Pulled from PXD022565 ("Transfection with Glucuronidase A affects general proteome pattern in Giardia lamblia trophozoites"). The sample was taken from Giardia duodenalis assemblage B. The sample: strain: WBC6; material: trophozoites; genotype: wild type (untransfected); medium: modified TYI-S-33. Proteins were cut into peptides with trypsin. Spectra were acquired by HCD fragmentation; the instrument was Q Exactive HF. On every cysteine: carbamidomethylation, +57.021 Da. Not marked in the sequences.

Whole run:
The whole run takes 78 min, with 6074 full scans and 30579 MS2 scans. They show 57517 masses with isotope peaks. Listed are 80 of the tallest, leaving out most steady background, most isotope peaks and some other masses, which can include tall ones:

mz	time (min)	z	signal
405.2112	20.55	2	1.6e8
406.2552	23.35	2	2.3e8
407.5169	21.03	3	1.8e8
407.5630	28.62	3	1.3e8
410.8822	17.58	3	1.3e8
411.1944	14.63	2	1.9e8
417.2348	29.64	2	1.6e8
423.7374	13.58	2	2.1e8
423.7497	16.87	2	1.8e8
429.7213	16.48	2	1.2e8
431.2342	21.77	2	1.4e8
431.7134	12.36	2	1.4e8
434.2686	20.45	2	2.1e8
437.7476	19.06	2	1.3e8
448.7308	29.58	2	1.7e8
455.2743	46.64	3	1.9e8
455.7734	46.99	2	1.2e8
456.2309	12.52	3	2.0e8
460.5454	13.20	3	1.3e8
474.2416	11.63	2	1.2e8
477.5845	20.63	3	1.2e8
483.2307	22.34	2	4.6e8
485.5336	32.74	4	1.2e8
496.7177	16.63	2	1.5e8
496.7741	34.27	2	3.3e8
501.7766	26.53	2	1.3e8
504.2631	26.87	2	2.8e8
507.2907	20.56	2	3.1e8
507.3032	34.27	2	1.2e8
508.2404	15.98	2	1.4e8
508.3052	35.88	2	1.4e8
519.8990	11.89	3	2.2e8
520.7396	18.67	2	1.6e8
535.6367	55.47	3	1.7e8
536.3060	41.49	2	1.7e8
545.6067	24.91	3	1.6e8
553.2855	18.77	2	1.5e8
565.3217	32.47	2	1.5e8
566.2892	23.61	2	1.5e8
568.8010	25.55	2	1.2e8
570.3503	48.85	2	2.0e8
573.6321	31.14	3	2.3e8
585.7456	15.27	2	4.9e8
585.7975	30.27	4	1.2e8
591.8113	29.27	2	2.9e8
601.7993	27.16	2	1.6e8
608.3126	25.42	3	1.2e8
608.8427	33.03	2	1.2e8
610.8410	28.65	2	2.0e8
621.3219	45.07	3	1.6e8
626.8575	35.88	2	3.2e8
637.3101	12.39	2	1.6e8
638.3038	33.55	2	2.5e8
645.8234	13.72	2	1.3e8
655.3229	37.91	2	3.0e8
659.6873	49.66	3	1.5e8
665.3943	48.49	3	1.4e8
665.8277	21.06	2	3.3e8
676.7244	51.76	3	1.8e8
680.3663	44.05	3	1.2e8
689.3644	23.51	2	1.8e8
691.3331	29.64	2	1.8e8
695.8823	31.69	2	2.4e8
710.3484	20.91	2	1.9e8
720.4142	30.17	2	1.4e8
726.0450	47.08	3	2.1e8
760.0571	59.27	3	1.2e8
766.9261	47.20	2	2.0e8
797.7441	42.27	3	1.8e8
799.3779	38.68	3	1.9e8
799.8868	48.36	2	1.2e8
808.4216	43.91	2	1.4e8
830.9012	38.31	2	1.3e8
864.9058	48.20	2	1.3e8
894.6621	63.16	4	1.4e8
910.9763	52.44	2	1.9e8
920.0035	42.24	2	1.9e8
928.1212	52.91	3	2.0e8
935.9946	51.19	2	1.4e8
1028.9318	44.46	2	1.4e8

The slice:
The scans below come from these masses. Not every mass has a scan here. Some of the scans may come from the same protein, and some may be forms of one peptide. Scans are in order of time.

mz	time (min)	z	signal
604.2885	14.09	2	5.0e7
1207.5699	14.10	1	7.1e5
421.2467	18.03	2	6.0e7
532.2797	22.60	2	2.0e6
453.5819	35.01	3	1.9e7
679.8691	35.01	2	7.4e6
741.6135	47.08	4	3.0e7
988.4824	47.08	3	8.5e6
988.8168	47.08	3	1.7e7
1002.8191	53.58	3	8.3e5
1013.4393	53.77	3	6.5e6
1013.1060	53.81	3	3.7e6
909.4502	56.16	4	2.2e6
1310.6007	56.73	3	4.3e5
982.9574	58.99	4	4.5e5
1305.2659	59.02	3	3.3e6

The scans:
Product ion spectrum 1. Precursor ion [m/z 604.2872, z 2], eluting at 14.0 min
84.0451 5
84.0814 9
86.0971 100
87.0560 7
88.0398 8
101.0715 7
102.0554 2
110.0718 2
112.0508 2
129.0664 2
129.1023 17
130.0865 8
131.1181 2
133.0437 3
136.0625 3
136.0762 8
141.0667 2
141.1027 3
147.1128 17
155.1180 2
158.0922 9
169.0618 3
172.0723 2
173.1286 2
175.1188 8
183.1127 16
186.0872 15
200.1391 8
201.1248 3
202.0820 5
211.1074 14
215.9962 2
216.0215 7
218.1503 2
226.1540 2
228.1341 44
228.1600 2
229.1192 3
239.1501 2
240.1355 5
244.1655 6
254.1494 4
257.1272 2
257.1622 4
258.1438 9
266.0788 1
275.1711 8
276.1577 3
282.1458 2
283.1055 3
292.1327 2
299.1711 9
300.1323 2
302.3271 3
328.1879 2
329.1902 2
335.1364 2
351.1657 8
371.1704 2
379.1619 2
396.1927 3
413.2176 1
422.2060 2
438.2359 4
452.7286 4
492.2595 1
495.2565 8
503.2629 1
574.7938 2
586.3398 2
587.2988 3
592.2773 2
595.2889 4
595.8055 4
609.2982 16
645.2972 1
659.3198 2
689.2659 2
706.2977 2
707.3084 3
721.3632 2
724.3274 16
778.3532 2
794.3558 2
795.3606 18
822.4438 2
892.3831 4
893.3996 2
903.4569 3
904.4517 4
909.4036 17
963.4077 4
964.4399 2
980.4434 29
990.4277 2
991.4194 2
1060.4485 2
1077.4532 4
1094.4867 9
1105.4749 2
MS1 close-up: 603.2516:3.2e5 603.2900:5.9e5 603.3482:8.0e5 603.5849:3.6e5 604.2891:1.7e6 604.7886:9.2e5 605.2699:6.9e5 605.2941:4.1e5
Call: INANADNGYQK [99%]
From: Uncharacterized protein (QR46_2268, A0A132NUH9)
Peak identities: 147.1128 y1; 275.1711 y2; 438.2359 y3; 495.2565 y4; 609.2982 y5; 724.3274 y6; 795.3606 y7; 909.4036 y8; 980.4434 y9; 1094.4867 y10; 228.1341 b2; 299.1711 b3; 413.2176 b4; 129.1023 y1-H2O; 130.0865 y1-NH3; 257.1622 y2-H2O; 258.1438 y2-NH3; 592.2773 y5-NH3; 892.3831 y8-NH3; 963.4077 y9-NH3; 1077.4532 y10-NH3; 211.1074 b2-NH3; 282.1458 b3-NH3; 200.1391 a2; 595.2889 precursor-H2O++; 158.0922 int(NA-CO); 172.0723 int(NG); 186.0872 int(NA); 300.1323 int(NAN); 335.1364 int(NGY); 371.1704 int(NANA); 84.0451 imm Q-NH3; 84.0814 imm K-NH3; 86.0971 imm L/I; 87.0560 imm N; 88.0398 imm D; 101.0715 imm Q; 136.0762 imm Y

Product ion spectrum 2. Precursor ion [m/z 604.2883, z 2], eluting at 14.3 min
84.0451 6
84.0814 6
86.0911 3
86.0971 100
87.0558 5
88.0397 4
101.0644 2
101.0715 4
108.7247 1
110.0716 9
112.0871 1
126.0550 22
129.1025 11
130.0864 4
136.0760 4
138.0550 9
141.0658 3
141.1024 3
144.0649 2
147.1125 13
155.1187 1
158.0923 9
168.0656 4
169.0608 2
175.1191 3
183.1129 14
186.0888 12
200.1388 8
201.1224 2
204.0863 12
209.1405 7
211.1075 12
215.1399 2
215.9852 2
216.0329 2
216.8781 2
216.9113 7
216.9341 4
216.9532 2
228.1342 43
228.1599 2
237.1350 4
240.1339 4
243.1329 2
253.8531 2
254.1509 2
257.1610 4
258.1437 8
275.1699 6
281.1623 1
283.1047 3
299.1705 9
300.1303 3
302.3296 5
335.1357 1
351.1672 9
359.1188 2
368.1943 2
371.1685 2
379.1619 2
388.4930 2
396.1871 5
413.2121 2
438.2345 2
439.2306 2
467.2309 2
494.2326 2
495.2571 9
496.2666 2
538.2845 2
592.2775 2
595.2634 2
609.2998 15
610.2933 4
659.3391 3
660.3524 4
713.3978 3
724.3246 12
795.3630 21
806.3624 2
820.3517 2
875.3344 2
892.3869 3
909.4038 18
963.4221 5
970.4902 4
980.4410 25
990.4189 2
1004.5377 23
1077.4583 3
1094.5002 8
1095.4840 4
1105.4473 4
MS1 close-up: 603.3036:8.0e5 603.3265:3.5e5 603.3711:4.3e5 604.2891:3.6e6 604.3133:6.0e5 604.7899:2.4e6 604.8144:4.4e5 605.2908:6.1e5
Same precursor as scan 1 and at about the same time. Shared peaks include that scan's y2, y3, y4, y5, y6, y7, y8 and y9.
Call: INANADNGYQK [99%]
From: Uncharacterized protein (QR46_2268, A0A132NUH9)
Peak identities: 147.1125 y1; 275.1699 y2; 438.2345 y3; 495.2571 y4; 609.2998 y5; 724.3246 y6; 795.3630 y7; 909.4038 y8; 980.4410 y9; 228.1342 b2; 299.1705 b3; 413.2121 b4; 129.1025 y1-H2O; 130.0864 y1-NH3; 257.1610 y2-H2O; 258.1437 y2-NH3; 592.2775 y5-NH3; 892.3869 y8-NH3; 963.4221 y9-NH3; 1077.4583 y10-NH3; 211.1075 b2-NH3; 281.1623 b3-H2O; 396.1871 b4-NH3; 200.1388 a2; 158.0923 int(NA-CO); 186.0888 int(NA); 300.1303 int(NAN); 335.1357 int(NGY); 371.1685 int(NANA); 84.0451 imm Q-NH3; 84.0814 imm K-NH3; 86.0971 imm L/I; 87.0558 imm N; 88.0397 imm D; 101.0715 imm Q; 136.0760 imm Y

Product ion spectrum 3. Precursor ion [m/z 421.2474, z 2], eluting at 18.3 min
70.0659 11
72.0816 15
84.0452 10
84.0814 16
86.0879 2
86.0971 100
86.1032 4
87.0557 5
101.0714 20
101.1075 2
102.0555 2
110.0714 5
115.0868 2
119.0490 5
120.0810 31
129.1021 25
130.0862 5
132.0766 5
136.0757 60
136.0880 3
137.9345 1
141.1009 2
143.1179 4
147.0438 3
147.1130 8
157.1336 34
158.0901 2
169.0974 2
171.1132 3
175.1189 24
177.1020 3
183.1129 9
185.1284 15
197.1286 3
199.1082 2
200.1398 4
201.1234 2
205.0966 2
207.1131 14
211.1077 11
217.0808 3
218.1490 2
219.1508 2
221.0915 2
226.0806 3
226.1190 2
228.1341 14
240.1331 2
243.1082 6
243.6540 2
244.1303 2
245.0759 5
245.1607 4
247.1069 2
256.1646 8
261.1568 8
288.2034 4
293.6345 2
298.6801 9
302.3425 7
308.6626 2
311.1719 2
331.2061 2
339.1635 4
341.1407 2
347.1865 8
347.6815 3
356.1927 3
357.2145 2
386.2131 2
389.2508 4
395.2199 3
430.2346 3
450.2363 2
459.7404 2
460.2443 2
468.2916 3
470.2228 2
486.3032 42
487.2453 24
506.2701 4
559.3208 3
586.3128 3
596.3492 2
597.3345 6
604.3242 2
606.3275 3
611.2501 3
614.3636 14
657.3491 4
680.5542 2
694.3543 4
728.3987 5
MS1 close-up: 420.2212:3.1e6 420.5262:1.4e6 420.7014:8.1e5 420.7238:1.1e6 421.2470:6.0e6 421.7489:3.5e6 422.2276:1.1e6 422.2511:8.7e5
Call: LNQPTIR [99%]
From: Uncharacterized protein (QR46_2268, A0A132NUH9)
Peak identities: 175.1189 y1; 288.2034 y2; 389.2508 y3; 486.3032 y4; 243.6540 y4++; 614.3636 y5; 728.3987 y6; 228.1341 b2; 356.1927 b3; 158.0901 y1-NH3; 468.2916 y4-H2O; 596.3492 y5-H2O; 597.3345 y5-NH3; 298.6801 y5-H2O++; 211.1077 b2-NH3; 339.1635 b3-NH3; 200.1398 a2; 70.0659 imm P; 84.0452 imm Q-NH3; 86.0971 imm L/I; 87.0557 imm N; 101.0714 imm Q

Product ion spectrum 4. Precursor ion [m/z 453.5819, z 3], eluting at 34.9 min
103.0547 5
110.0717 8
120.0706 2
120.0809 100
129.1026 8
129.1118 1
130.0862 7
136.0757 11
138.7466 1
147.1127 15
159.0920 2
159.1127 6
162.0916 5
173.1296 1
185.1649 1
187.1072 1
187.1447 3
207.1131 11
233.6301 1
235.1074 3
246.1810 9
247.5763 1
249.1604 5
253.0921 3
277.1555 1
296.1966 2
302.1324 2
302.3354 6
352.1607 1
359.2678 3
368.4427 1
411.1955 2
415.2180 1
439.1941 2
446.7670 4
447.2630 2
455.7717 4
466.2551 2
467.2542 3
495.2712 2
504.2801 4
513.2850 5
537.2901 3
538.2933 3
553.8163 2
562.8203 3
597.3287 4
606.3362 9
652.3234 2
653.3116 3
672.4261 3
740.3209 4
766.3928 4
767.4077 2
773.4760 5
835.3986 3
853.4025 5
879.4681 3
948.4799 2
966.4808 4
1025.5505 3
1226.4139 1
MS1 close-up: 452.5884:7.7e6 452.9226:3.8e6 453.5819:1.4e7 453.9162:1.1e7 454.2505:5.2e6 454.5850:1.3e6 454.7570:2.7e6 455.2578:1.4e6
Call: FSVDHTAEILVK [99%]
From: Uncharacterized protein (QR46_2268, A0A132NUH9)
Peak identities: 147.1127 y1; 246.1810 y2; 359.2678 y3; 672.4261 y6; 773.4760 y7; 455.7717 y8++; 513.2850 y9++; 562.8203 y10++; 606.3362 y11++; 235.1074 b2; 129.1026 y1-H2O; 130.0862 y1-NH3; 446.7670 y8-H2O++; 447.2630 y8-NH3++; 504.2801 y9-H2O++; 553.8163 y10-H2O++; 597.3287 y11-H2O++; 207.1131 a2; 159.1127 int(SV-CO); 187.1072 int(SV); 253.0921 int(DH); 302.1324 int(SVD); 352.1607 int(VDH); 415.2180 int(TAEI); 439.1941 int(SVDH); 110.0717 imm H; 120.0809 imm F

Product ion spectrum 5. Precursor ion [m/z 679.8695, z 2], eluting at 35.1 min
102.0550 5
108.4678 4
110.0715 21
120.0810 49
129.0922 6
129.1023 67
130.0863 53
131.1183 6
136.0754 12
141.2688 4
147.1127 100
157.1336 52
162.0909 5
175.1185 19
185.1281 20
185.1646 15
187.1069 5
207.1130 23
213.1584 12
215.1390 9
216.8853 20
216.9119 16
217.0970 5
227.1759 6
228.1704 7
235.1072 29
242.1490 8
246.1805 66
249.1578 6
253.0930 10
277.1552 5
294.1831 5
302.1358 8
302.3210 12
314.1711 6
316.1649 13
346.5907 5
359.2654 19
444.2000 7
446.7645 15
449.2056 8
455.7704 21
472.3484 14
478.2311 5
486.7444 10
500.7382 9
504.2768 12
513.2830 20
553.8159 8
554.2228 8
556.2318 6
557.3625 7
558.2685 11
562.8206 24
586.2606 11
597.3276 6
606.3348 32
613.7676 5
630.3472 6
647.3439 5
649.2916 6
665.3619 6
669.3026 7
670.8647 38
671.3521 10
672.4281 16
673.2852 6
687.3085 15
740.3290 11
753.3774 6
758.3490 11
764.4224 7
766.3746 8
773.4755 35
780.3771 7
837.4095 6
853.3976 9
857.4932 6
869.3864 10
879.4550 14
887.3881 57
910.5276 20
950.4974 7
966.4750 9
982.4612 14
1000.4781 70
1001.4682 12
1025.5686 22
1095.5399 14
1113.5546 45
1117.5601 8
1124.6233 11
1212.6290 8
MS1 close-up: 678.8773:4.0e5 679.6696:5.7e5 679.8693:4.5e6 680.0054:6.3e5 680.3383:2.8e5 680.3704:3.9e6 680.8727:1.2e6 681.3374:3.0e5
Same neutral mass as scan 4, at another charge and at about the same time. Recurring here: that scan's y2, y3, y6, y7, y8++, y9++, y10++ and y11++.
Call: FSVDHTAEILVK [99%]
From: Uncharacterized protein (QR46_2268, A0A132NUH9)
Peak identities: 147.1127 y1; 246.1805 y2; 359.2654 y3; 472.3484 y4; 672.4281 y6; 773.4755 y7; 910.5276 y8; 455.7704 y8++; 1025.5686 y9; 513.2830 y9++; 1124.6233 y10; 562.8206 y10++; 606.3348 y11++; 235.1072 b2; 449.2056 b4; 586.2606 b5; 687.3085 b6; 758.3490 b7; 887.3881 b8; 444.2000 b8++; 1000.4781 b9; 500.7382 b9++; 1113.5546 b10; 1212.6290 b11; 129.1023 y1-H2O; 130.0863 y1-NH3; 228.1704 y2-H2O; 446.7645 y8-H2O++; 504.2768 y9-H2O++; 553.8159 y10-H2O++; 597.3276 y11-H2O++; 217.0970 b2-H2O; 316.1649 b3-H2O; 669.3026 b6-H2O; 740.3290 b7-H2O; 869.3864 b8-H2O; 982.4612 b9-H2O; 1095.5399 b10-H2O; 207.1130 a2; 558.2685 a5; 670.8647 precursor-H2O++; 671.3521 precursor-NH3++; 185.1646 int(LV-CO); 187.1069 int(SV); 213.1584 int(LV); 227.1759 int(IL); 253.0930 int(DH); 302.1358 int(SVD); 314.1711 int(AEI); 102.0550 imm E; 110.0715 imm H; 120.0810 imm F

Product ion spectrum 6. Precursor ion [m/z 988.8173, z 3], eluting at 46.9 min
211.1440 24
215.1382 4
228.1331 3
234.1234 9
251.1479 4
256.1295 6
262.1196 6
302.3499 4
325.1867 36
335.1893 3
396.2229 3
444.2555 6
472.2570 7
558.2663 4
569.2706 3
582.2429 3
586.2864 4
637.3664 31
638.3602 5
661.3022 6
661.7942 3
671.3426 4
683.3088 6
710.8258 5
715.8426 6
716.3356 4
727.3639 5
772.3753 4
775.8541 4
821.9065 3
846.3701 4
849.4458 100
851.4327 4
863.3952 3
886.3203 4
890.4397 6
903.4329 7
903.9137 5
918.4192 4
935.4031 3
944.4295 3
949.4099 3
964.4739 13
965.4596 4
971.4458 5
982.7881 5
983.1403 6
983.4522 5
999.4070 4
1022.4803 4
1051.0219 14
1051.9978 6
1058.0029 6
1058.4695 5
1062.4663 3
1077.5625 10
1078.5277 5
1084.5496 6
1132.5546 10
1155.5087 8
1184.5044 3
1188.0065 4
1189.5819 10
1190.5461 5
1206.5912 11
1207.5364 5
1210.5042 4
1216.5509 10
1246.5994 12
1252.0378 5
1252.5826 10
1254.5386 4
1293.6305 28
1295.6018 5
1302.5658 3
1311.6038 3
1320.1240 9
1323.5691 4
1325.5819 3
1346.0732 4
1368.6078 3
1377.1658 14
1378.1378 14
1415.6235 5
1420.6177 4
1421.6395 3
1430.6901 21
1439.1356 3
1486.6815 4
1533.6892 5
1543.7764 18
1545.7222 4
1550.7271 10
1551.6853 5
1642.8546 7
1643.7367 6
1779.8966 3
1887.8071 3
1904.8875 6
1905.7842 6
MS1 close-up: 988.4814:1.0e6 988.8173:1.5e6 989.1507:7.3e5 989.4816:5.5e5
Call: PINFNNYGTYHVLHSELDPDSYVLR selected as M+1 [99%]
From: Uncharacterized protein (QR46_2268, A0A132NUH9)
Peak identities: 637.3664 y5; 849.4458 y7; 964.4739 y8; 1077.5625 y9; 1206.5912 y10; 1293.6305 y11; 1430.6901 y12; 715.8426 y12++; 1543.7764 y13; 1642.8546 y14; 1779.8966 y15; 890.4397 y15++; 1051.0219 y18++; 1132.5546 y19++; 1189.5819 y20++; 1246.5994 y21++; 1320.1240 y22++; 1377.1658 y23++; 211.1440 b2; 325.1867 b3; 472.2570 b4; 863.3952 b7; 661.3022 b11++; 710.8258 b12++; 1058.0029 b18++; 1207.5364 b21++; 1311.6038 y22-NH3++; 569.2706 b5-NH3; 683.3088 b6-NH3; 846.3701 b7-NH3; 1155.5087 b20-NH3++; 982.7881 precursor-NH3+++; 228.1331 int(IN); 234.1234 int(NF-CO); 251.1479 int(LH); 262.1196 int(NF)

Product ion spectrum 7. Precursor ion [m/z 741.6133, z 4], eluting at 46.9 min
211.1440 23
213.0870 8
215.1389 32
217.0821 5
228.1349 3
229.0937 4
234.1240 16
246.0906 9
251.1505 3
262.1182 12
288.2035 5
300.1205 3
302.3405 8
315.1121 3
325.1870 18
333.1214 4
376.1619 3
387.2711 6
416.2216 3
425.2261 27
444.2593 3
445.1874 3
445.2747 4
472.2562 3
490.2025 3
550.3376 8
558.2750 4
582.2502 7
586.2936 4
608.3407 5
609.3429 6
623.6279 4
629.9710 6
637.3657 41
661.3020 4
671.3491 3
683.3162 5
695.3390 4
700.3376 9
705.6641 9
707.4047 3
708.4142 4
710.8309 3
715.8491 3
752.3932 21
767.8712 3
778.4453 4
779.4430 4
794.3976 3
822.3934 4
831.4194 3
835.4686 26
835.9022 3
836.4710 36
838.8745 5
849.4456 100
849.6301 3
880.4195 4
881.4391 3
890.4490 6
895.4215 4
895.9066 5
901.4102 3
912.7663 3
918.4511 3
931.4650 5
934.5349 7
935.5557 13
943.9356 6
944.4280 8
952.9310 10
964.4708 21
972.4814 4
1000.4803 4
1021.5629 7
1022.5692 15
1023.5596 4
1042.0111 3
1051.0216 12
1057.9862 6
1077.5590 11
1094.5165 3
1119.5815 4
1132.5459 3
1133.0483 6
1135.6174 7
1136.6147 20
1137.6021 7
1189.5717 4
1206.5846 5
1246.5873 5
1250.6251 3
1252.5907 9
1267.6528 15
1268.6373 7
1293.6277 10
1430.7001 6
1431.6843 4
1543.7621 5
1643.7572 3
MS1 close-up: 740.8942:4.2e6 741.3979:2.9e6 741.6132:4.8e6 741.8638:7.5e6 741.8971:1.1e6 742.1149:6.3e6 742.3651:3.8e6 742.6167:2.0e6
Call: PINFNNYGTYHVLHSELDPDSYVLR [99%]
From: Uncharacterized protein (QR46_2268, A0A132NUH9)
Peak identities: 288.2035 y2; 387.2711 y3; 550.3376 y4; 637.3657 y5; 752.3932 y6; 849.4456 y7; 425.2261 y7++; 964.4708 y8; 1077.5590 y9; 1206.5846 y10; 1293.6277 y11; 1430.7001 y12; 715.8491 y12++; 1543.7621 y13; 890.4490 y15++; 1051.0216 y18++; 1132.5459 y19++; 1189.5717 y20++; 1246.5873 y21++; 880.4195 y22+++; 918.4511 y23+++; 211.1440 b2; 325.1870 b3; 472.2562 b4; 586.2936 b5; 700.3376 b6; 661.3020 b11++; 710.8309 b12++; 835.9022 b14++; 943.9356 b16++; 1000.4803 b17++; 1057.9862 b18++; 705.6641 b18+++; 831.4194 y7-H2O; 416.2216 y7-H2O++; 881.4391 y15-H2O++; 1042.0111 y18-H2O++; 683.3162 b6-NH3; 444.2593 a4; 213.0870 int(DP); 217.0821 int(SE); 228.1349 int(IN); 229.0937 int(NN); 234.1240 int(NF-CO); 251.1505 int(LH); 262.1182 int(NF); 300.1205 int(PDS); 376.1619 int(NFN); 490.2025 int(NFNN); 1133.0483 y19++ isotope
Likely interfering peptide: TLMNSVGAVYNALK, 2+, precursor 740.89. Ions: 215.1389 b2; 445.2747 y4; 608.3407 y5; 707.4047 y6; 778.4453 y7; 835.4686 y8; 934.5349 y9; 1021.5629 y10

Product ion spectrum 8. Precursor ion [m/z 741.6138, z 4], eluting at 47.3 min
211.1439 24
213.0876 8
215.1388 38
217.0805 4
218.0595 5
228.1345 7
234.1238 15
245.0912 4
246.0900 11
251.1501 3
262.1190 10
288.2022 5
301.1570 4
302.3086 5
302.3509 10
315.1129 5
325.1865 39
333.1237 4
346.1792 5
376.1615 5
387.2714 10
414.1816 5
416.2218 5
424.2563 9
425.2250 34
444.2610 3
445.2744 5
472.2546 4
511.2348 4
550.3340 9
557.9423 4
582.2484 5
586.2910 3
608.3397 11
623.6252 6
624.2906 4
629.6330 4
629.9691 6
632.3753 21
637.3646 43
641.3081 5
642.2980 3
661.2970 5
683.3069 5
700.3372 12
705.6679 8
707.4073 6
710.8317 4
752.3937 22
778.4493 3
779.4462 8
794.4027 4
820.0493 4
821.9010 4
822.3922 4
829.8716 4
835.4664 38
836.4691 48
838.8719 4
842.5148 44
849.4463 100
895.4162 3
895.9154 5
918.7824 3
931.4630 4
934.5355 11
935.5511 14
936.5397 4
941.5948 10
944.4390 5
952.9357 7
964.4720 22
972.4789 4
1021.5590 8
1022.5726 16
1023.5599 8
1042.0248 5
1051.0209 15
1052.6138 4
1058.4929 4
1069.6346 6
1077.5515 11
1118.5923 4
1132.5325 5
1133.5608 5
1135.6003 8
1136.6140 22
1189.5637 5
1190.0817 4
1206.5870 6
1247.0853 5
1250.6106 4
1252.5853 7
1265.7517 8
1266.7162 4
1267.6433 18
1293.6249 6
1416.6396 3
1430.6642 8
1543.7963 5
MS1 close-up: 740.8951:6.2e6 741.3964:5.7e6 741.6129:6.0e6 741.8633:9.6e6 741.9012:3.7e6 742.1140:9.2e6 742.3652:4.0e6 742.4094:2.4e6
Same precursor as scan 7 and at about the same time. The peaks in common include scan 7's y7++, y8, y9, y10, y11, y18++, y19++ and y20++.
Call: PINFNNYGTYHVLHSELDPDSYVLR [99%]
From: Uncharacterized protein (QR46_2268, A0A132NUH9)
Peak identities: 288.2022 y2; 387.2714 y3; 550.3340 y4; 637.3646 y5; 752.3937 y6; 849.4463 y7; 425.2250 y7++; 964.4720 y8; 1077.5515 y9; 1206.5870 y10; 1293.6249 y11; 1430.6642 y12; 1543.7963 y13; 1051.0209 y18++; 1132.5325 y19++; 1189.5637 y20++; 211.1439 b2; 325.1865 b3; 472.2546 b4; 586.2910 b5; 700.3372 b6; 661.2970 b11++; 710.8317 b12++; 629.6330 b16+++; 705.6679 b18+++; 416.2218 y7-H2O++; 1042.0248 y18-H2O++; 683.3069 b6-NH3; 444.2610 a4; 213.0876 int(DP); 217.0805 int(SE); 228.1345 int(IN); 234.1238 int(NF-CO); 251.1501 int(LH); 262.1190 int(NF); 376.1615 int(NFN); 629.9691 b16+++ isotope
Likely interfering peptide: TLMNSVGAVYNALK, 2+, precursor 740.89. Ions: 215.1388 b2; 346.1792 b3; 445.2744 y4; 608.3397 y5; 707.4073 y6; 778.4493 y7; 835.4664 y8; 934.5355 y9; 1021.5590 y10; 1135.6003 y11

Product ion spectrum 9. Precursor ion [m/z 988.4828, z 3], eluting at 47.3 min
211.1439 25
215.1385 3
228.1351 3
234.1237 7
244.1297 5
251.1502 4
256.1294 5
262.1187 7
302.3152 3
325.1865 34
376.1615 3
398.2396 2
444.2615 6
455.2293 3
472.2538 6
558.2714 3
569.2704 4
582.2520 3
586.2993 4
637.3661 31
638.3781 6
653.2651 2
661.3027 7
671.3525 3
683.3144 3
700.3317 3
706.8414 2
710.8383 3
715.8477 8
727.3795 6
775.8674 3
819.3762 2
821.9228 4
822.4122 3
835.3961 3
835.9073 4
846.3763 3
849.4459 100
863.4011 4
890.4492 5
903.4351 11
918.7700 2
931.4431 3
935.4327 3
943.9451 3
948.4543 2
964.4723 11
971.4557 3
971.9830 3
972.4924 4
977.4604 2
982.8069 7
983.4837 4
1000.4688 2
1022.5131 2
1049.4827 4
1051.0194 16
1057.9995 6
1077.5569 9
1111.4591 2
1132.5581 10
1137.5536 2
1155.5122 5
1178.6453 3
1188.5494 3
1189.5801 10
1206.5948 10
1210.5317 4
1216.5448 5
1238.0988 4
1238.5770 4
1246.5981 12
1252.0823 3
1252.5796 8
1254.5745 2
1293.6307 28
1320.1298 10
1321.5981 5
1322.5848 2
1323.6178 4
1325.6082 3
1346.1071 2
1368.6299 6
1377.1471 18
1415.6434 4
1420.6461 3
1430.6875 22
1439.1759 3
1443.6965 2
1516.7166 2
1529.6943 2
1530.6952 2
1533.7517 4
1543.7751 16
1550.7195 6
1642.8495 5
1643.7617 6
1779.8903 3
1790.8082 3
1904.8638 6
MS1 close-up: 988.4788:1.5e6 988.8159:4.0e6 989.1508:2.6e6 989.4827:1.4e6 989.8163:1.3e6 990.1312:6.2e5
Same neutral mass as scan 8, in a different charge state and at about the same time. Recurring here: that scan's y9, y10, y11, y12, y13, y18++, y19++ and y20++.
Call: PINFNNYGTYHVLHSELDPDSYVLR [99%]
From: Uncharacterized protein (QR46_2268, A0A132NUH9)
Peak identities: 637.3661 y5; 849.4459 y7; 964.4723 y8; 1077.5569 y9; 1206.5948 y10; 1293.6307 y11; 1430.6875 y12; 715.8477 y12++; 1543.7751 y13; 1642.8495 y14; 821.9228 y14++; 1779.8903 y15; 890.4492 y15++; 971.9830 y16++; 1022.5131 y17++; 1051.0194 y18++; 1132.5581 y19++; 1189.5801 y20++; 1246.5981 y21++; 1320.1298 y22++; 1377.1471 y23++; 211.1439 b2; 325.1865 b3; 472.2538 b4; 586.2993 b5; 700.3317 b6; 863.4011 b7; 1321.5981 b11; 661.3027 b11++; 1420.6461 b12; 710.8383 b12++; 1533.7517 b13; 835.9073 b14++; 943.9451 b16++; 1057.9995 b18++; 706.8414 y12-H2O++; 1238.0988 y21-NH3++; 1368.6299 y23-NH3++; 455.2293 b4-NH3; 569.2704 b5-NH3; 683.3144 b6-NH3; 846.3763 b7-NH3; 1516.7166 b13-NH3; 935.4327 b16-NH3++; 1049.4827 b18-NH3++; 1155.5122 b20-NH3++; 444.2615 a4; 982.8069 precursor-NH3+++; 228.1351 int(IN); 234.1237 int(NF-CO); 251.1502 int(LH); 262.1187 int(NF); 376.1615 int(NFN); 972.4924 y16++ isotope

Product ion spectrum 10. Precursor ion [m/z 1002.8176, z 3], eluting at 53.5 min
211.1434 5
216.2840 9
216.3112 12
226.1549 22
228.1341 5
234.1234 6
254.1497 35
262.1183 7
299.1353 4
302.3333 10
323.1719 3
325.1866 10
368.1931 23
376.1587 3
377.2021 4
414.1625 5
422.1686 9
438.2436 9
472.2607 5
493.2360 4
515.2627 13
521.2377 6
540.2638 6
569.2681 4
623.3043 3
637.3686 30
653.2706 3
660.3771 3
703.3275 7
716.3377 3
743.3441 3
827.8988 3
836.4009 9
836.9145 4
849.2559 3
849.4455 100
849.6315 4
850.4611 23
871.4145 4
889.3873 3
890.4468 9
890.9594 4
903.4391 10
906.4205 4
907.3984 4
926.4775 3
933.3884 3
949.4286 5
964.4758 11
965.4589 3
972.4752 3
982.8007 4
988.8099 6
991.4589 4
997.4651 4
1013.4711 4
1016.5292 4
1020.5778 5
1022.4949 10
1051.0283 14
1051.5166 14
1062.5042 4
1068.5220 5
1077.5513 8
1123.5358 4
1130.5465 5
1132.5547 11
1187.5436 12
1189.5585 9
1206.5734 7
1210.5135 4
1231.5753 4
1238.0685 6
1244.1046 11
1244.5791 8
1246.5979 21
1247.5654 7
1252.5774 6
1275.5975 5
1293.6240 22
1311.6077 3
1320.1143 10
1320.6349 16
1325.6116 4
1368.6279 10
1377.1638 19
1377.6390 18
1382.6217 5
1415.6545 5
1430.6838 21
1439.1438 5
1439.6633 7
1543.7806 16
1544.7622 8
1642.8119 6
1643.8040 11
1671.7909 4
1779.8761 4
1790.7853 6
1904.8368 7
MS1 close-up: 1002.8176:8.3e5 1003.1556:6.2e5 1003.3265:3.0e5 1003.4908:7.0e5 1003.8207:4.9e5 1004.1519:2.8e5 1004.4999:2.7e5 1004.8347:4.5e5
Relative to scan 9, the neutral mass is about 43.00 Da heavier. Recurring here: that scan's y15++, y17++, y18++, y19++, y20++, y21++, y22++ and y23++. Shifted by that mass: scan 9's b2 to 254.1497, b3 to 368.1931, b4 to 515.2627, b6 to 743.3441, b7 to 906.4205.
Call: [+43.0058]-PINFNNYGTYHVLHSELDPDSYVLR [85%] or something else [15%]
From: Uncharacterized protein (QR46_2268, A0A132NUH9)
Peak identities: 637.3686 y5; 849.4455 y7; 964.4758 y8; 1077.5513 y9; 1293.6240 y11; 1430.6838 y12; 1543.7806 y13; 1642.8119 y14; 1779.8761 y15; 890.4468 y15++; 1022.4949 y17++; 1051.0283 y18++; 1132.5547 y19++; 1189.5585 y20++; 1246.5979 y21++; 1320.1143 y22++; 1377.1638 y23++; 254.1497 b2; 368.1931 b3; 515.2627 b4; 743.3441 b6; 906.4205 b7; 965.4589 b16++; 1275.5975 y11-H2O; 1123.5358 y19-H2O++; 1238.0685 y21-NH3++; 1311.6077 y22-NH3++; 1368.6279 y23-NH3++; 889.3873 b7-NH3; 1210.5135 b10-NH3; 1013.4711 b17-NH3++; 226.1549 a2; 228.1341 int(IN); 234.1234 int(NF-CO); 262.1183 int(NF); 376.1587 int(NFN); 1643.8040 y14 isotope

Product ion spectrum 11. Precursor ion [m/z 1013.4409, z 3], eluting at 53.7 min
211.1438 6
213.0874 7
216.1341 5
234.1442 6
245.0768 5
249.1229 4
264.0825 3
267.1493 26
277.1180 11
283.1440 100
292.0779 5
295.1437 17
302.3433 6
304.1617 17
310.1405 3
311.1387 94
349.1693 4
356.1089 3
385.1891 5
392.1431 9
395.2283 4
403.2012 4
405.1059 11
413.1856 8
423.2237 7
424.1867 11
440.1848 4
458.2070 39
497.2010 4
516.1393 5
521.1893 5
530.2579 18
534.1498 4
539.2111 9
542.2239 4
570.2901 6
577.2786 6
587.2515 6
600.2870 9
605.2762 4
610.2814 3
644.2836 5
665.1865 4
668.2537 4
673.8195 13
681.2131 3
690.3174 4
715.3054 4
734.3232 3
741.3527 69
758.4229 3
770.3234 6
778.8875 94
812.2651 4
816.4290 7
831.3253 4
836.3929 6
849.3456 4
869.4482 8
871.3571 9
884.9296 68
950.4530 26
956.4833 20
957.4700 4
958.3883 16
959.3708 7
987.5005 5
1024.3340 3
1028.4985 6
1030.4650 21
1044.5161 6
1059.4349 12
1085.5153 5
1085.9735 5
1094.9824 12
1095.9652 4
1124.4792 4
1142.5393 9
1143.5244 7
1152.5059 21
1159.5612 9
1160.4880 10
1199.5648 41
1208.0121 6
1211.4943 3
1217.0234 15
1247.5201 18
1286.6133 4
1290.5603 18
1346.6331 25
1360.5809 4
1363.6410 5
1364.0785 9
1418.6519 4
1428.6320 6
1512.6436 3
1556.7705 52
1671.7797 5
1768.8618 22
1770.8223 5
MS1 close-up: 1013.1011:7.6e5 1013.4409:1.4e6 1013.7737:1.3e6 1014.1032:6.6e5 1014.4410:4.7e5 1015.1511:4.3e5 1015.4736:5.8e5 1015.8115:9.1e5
Call: FYFFEDECMPDPLFGGESKPNPEER selected as M+1 [99%]
Peak identities: 304.1617 y2; 530.2579 y4; 741.3527 y6; 869.4482 y7; 956.4833 y8; 1085.5153 y9; 1142.5393 y10; 1199.5648 y11; 600.2870 y11++; 1346.6331 y12; 673.8195 y12++; 1556.7705 y14; 778.8875 y14++; 1768.8618 y16; 884.9296 y16++; 950.4530 y17++; 1030.4650 y18++; 1094.9824 y19++; 1152.5059 y20++; 1217.0234 y21++; 1290.5603 y22++; 1364.0785 y23++; 311.1387 b2; 458.2070 b3; 605.2762 b4; 734.3232 b5; 849.3456 b6; 1085.9735 y19-H2O++; 1208.0121 y21-H2O++; 283.1440 a2; 577.2786 a4; 211.1438 int(PL); 213.0874 int(PD); 216.1341 int(SK); 245.0768 int(ED); 249.1229 int(FE-CO); 264.0825 int(CM-CO); 267.1493 int(FF-CO); 277.1180 int(FE); 292.0779 int(CM); 295.1437 int(FF); 310.1405 int(PDP); 392.1431 int(FED); 405.1059 int(DEC); 423.2237 int(PDPL); 424.1867 int(FFE); 521.1893 int(FEDE); 534.1498 int(EDEC); 539.2111 int(FFED); 570.2901 int(PDPLF); 587.2515 int(YFFE)

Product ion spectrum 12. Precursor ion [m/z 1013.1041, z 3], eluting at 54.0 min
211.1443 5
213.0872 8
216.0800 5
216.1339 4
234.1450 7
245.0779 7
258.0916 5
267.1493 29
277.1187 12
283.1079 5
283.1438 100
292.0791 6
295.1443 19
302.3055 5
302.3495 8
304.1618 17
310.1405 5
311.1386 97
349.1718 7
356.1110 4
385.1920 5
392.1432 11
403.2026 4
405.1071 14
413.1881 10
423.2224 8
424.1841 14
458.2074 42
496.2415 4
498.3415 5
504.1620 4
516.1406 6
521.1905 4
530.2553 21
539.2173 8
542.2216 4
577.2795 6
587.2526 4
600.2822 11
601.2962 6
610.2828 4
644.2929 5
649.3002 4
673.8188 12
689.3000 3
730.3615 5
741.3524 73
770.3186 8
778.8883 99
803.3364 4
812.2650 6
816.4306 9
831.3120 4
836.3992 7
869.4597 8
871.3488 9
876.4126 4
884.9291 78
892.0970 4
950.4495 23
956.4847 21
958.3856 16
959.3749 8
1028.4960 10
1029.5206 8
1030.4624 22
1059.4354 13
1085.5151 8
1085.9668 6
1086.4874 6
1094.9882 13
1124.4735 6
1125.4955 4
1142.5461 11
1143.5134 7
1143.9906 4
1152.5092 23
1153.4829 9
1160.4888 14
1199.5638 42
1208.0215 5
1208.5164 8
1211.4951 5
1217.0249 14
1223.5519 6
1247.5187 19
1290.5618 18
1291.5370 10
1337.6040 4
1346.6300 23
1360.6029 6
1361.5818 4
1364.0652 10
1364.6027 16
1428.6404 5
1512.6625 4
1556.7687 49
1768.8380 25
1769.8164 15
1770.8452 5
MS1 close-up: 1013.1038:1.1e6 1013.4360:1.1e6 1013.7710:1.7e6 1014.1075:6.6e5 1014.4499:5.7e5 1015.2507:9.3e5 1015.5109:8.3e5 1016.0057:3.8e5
Call: FYFFEDECMPDPLFGGESKPNPEER [99%]
Peak identities: 304.1618 y2; 530.2553 y4; 644.2929 y5; 741.3524 y6; 956.4847 y8; 1085.5151 y9; 1142.5461 y10; 1199.5638 y11; 600.2822 y11++; 1346.6300 y12; 673.8188 y12++; 730.3615 y13++; 1556.7687 y14; 778.8883 y14++; 836.3992 y15++; 1768.8380 y16; 884.9291 y16++; 950.4495 y17++; 1030.4624 y18++; 1094.9882 y19++; 1152.5092 y20++; 1217.0249 y21++; 1290.5618 y22++; 311.1386 b2; 458.2074 b3; 876.4126 y16-NH3++; 1085.9668 y19-H2O++; 1143.9906 y20-NH3++; 1208.0215 y21-H2O++; 1208.5164 y21-NH3++; 283.1438 a2; 211.1443 int(PL); 213.0872 int(PD); 216.1339 int(SK); 245.0779 int(ED); 267.1493 int(FF-CO); 277.1187 int(FE); 292.0791 int(CM); 295.1443 int(FF); 310.1405 int(PDP); 392.1432 int(FED); 405.1071 int(DEC); 423.2224 int(PDPL); 424.1841 int(FFE); 521.1905 int(FEDE); 539.2173 int(FFED); 587.2526 int(YFFE); 601.2962 int(PLFGGE)

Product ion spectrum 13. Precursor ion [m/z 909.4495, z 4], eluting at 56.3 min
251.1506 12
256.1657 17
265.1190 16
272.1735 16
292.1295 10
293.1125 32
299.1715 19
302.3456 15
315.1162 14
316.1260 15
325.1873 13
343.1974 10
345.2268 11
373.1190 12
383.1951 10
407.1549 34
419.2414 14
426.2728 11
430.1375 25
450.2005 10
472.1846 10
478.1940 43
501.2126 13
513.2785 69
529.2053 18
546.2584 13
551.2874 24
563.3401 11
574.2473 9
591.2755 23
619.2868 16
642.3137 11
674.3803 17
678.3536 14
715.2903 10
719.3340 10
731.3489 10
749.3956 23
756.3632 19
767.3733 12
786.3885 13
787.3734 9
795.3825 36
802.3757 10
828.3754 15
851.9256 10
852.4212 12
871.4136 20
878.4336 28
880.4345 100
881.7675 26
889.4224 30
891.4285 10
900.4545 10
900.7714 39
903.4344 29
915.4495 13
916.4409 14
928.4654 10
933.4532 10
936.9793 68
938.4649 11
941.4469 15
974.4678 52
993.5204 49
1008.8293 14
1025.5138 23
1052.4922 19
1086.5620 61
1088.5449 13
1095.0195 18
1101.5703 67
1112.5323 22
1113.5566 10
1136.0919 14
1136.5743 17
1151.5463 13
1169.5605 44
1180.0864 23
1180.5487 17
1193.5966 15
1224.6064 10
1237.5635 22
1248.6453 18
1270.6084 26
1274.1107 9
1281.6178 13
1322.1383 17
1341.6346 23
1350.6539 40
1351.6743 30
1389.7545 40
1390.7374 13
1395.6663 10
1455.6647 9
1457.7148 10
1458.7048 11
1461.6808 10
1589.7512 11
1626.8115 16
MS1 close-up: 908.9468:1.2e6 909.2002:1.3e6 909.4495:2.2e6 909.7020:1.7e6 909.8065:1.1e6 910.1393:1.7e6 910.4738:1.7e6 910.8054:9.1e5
Call: YENALQTIGPCDVWLLGIGHNGHIAFNEPGSPR selected as M+2 [99%]
Peak identities: 272.1735 y2; 513.2785 y5; 642.3137 y6; 756.3632 y7; 903.4344 y8; 974.4678 y9; 1224.6064 y11; 1281.6178 y12; 1395.6663 y13; 1589.7512 y15; 795.3825 y15++; 851.9256 y16++; 880.4345 y17++; 936.9793 y18++; 993.5204 y19++; 1086.5620 y20++; 1136.0919 y21++; 1193.5966 y22++; 1322.1383 y24++; 881.7675 y24+++; 1350.6539 y25++; 900.7714 y25+++; 938.4649 y26+++; 1457.7148 y27++; 293.1125 b2; 407.1549 b3; 478.1940 b4; 591.2755 b5; 719.3340 b6; 933.4532 b8; 1461.6808 b13; 786.3885 y15-H2O++; 871.4136 y17-H2O++; 928.4654 y18-NH3++; 1341.6346 y25-H2O++; 574.2473 b5-NH3; 802.3757 b7-H2O; 915.4495 b8-H2O; 916.4409 b8-NH3; 265.1190 a2; 450.2005 a4; 251.1506 int(HI); 299.1715 int(NAL); 325.1873 int(LQT-H2O); 343.1974 int(LQT); 373.1190 int(PCD); 430.1375 int(GPCD); 472.1846 int(PCDV); 852.4212 y16++ isotope

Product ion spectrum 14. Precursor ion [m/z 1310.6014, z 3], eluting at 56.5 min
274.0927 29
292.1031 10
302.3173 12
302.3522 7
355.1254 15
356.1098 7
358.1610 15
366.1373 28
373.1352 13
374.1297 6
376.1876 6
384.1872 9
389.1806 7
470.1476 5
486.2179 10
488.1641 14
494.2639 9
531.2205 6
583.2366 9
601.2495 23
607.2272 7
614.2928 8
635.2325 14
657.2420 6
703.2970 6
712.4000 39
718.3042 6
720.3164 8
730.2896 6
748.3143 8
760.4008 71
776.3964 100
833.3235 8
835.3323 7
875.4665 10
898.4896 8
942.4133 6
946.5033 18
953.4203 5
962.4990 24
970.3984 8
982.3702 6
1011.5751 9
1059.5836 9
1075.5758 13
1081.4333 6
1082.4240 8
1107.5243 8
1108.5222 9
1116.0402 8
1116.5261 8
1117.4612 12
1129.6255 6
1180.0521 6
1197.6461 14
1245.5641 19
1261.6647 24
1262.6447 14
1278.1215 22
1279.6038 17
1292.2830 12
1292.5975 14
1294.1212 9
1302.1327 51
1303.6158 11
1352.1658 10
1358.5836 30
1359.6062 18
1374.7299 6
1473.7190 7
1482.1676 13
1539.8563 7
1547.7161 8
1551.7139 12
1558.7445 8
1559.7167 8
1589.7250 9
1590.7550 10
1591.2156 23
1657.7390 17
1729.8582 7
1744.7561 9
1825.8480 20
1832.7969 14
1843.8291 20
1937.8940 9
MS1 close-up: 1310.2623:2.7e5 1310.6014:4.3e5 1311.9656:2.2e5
Call: IDEQDFSMDEVPYQAEEDHFQIWLSVPANTM[+15.9949]VK selected as M+2 [70%] or IDEQDFSMDEVPYQ[+0.9840]AEEDHFQIWLSVPANTM[+15.9949]VK selected as M+1 [15%] or IDEQDFSMDEVPYQAEEDHFQ[+0.9840]IWLSVPANTM[+15.9949]VK selected as M+1 [5%]
From: Uncharacterized protein (QR46_2268, A0A132NUH9)
Peak identities, assuming the first: 494.2639 y4; 776.3964 y7; 875.4665 y8; 962.4990 y9; 1075.5758 y10; 1261.6647 y11; 1374.7299 y12; 1116.0402 y19++; 1180.0521 y20++; 1590.7550 y27++; 358.1610 b3; 486.2179 b4; 601.2495 b5; 748.3143 b6; 835.3323 b7; 1081.4333 b9; 376.1876 y3-NH3; 712.4000 y7-CH4SO; 1107.5243 y19-NH3++; 1558.7445 y27-CH4SO++; 583.2366 b5-H2O; 1832.7969 b31-H2O++; 720.3164 a6; 355.1254 int(DEQ-H2O); 373.1352 int(DEQ); 384.1872 int(PANT); 389.1806 int(PYQ); 488.1641 int(DEQD); 531.2205 int(PANTM[+15.9949]); 718.3042 int(PYQAEE)

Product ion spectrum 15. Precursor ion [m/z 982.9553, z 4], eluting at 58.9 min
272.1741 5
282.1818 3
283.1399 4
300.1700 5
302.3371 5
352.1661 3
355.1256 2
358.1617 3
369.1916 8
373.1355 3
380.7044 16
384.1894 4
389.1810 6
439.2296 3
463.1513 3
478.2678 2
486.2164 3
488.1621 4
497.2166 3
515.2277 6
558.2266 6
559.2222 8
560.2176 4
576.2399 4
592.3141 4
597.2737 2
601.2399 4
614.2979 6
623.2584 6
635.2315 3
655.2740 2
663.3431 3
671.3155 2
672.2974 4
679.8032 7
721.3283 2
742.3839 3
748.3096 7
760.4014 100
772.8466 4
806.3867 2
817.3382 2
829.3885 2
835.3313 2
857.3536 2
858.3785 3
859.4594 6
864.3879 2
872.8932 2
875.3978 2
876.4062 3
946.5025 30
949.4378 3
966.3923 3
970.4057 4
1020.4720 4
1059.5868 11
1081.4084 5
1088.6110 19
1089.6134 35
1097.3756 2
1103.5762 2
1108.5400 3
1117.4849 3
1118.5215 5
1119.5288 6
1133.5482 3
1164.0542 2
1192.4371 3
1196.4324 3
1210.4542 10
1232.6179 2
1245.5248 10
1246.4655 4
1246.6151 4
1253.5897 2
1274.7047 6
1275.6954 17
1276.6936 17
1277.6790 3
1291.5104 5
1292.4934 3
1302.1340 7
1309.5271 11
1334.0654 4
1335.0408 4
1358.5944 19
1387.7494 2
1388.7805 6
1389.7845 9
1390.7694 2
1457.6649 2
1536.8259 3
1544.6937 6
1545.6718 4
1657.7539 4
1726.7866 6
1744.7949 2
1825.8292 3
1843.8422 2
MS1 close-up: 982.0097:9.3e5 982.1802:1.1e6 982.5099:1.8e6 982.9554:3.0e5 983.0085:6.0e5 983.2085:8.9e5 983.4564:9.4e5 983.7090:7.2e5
Call: IDEQDFSMDEVPYQAEEDHFQIW[+15.9949]LSVPANTMVK selected as M+1 [80%] or something else [20%]
From: Uncharacterized protein (QR46_2268, A0A132NUH9), if the peptide is right
Peak identities: 478.2678 y4; 592.3141 y5; 663.3431 y6; 760.4014 y7; 380.7044 y7++; 859.4594 y8; 946.5025 y9; 1059.5868 y10; 358.1617 b3; 486.2164 b4; 601.2399 b5; 748.3096 b6; 835.3313 b7; 966.3923 b8; 1081.4084 b9; 1210.4542 b10; 1309.5271 b11; 1334.0654 b22++; 742.3839 y7-H2O; 817.3382 b7-H2O; 1192.4371 b10-H2O; 1291.5104 b11-H2O; 1292.4934 b11-NH3; 283.1399 int(PAN); 355.1256 int(DEQ-H2O); 373.1355 int(DEQ); 384.1894 int(PANT); 389.1810 int(PYQ); 463.1513 int(SMDE); 488.1621 int(DEQD); 515.2277 int(PANTM); 614.2979 int(PANTMV)

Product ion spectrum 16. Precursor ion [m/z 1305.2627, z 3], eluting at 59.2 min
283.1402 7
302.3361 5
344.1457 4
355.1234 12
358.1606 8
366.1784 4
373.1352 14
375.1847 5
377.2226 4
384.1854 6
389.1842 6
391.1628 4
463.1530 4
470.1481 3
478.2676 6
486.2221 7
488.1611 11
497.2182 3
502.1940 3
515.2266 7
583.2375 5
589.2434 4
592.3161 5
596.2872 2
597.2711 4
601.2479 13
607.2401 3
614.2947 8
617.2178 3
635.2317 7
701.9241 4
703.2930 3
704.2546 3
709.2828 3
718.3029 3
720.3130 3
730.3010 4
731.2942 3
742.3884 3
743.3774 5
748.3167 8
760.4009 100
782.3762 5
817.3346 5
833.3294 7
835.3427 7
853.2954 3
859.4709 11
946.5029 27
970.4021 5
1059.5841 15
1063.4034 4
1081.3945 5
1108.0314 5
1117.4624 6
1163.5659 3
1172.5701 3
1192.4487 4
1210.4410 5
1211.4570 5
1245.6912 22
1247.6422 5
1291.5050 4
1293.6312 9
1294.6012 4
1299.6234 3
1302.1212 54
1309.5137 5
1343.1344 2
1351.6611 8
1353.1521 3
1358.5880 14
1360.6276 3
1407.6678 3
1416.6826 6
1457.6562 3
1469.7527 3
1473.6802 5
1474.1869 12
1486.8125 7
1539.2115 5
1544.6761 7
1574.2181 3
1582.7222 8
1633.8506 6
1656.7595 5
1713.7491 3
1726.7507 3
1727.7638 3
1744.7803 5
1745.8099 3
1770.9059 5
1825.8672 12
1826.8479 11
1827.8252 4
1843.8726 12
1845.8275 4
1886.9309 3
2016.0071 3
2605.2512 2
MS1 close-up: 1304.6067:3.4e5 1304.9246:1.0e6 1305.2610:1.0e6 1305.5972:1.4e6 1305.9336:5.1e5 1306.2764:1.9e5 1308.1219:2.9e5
Call: IDEQDFSMDEVPYQAEEDHFQIWLSVPANTMVK selected as M+2 [99%]
From: Uncharacterized protein (QR46_2268, A0A132NUH9)
Peak identities: 377.2226 y3; 478.2676 y4; 592.3161 y5; 760.4009 y7; 859.4709 y8; 946.5029 y9; 1059.5841 y10; 1486.8125 y13; 1633.8506 y14; 1770.9059 y15; 1108.0314 y19++; 1302.1212 y22++; 1351.6611 y23++; 1473.6802 y25++; 1539.2115 y26++; 1582.7222 y27++; 358.1606 b3; 486.2221 b4; 601.2479 b5; 748.3167 b6; 835.3427 b7; 1081.3945 b9; 1210.4410 b10; 1309.5137 b11; 742.3884 y7-H2O; 743.3774 y7-NH3; 1163.5659 y20-NH3++; 1293.6312 y22-NH3++; 1343.1344 y23-NH3++; 1407.6678 y24-NH3++; 1574.2181 y27-NH3++; 583.2375 b5-H2O; 730.3010 b6-H2O; 731.2942 b6-NH3; 817.3346 b7-H2O; 1063.4034 b9-H2O; 1192.4487 b10-H2O; 1291.5050 b11-H2O; 720.3130 a6; 283.1402 int(PAN); 344.1457 int(DEV); 355.1234 int(DEQ-H2O); 373.1352 int(DEQ); 384.1854 int(PANT); 391.1628 int(QDF); 488.1611 int(DEQD); 515.2266 int(PANTM); 614.2947 int(PANTMV); 718.3029 int(PYQAEE); 1474.1869 y25++ isotope

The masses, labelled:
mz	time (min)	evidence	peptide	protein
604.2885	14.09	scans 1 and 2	INANADNGYQK	Uncharacterized protein (A0A132NUH9)
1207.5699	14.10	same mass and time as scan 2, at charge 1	INANADNGYQK	Uncharacterized protein (A0A132NUH9)
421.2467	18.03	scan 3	LNQPTIR	Uncharacterized protein (A0A132NUH9)
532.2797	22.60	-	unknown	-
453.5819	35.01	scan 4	FSVDHTAEILVK	Uncharacterized protein (A0A132NUH9)
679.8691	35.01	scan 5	FSVDHTAEILVK	Uncharacterized protein (A0A132NUH9)
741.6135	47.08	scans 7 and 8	PINFNNYGTYHVLHSELDPDSYVLR	Uncharacterized protein (A0A132NUH9)
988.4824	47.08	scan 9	PINFNNYGTYHVLHSELDPDSYVLR	Uncharacterized protein (A0A132NUH9)
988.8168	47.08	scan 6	PINFNNYGTYHVLHSELDPDSYVLR selected as M+1	Uncharacterized protein (A0A132NUH9)
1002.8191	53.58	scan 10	[+43.0058]-PINFNNYGTYHVLHSELDPDSYVLR	Uncharacterized protein (A0A132NUH9)
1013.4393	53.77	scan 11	FYFFEDECMPDPLFGGESKPNPEER selected as M+1	-
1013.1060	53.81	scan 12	FYFFEDECMPDPLFGGESKPNPEER	-
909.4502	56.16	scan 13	YENALQTIGPCDVWLLGIGHNGHIAFNEPGSPR selected as M+2	-
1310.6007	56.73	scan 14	IDEQDFSMDEVPYQAEEDHFQIWLSVPANTM[+15.9949]VK selected as M+2 (uncertain)	Uncharacterized protein (A0A132NUH9)
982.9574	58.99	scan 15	IDEQDFSMDEVPYQAEEDHFQIW[+15.9949]LSVPANTMVK selected as M+1 (uncertain)	Uncharacterized protein (A0A132NUH9), if the peptide is right
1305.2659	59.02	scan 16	IDEQDFSMDEVPYQAEEDHFQIWLSVPANTMVK selected as M+2	Uncharacterized protein (A0A132NUH9)

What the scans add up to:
- Scans 1, 2, 3, 4, 5, 6, 7, 8, 9, 10, 14 and 16: 5 peptides of Uncharacterized protein (QR46_2268, A0A132NUH9). These scans cover residues 2-56 and 62-94 of its 98 residues. Scan 15 may belong here too.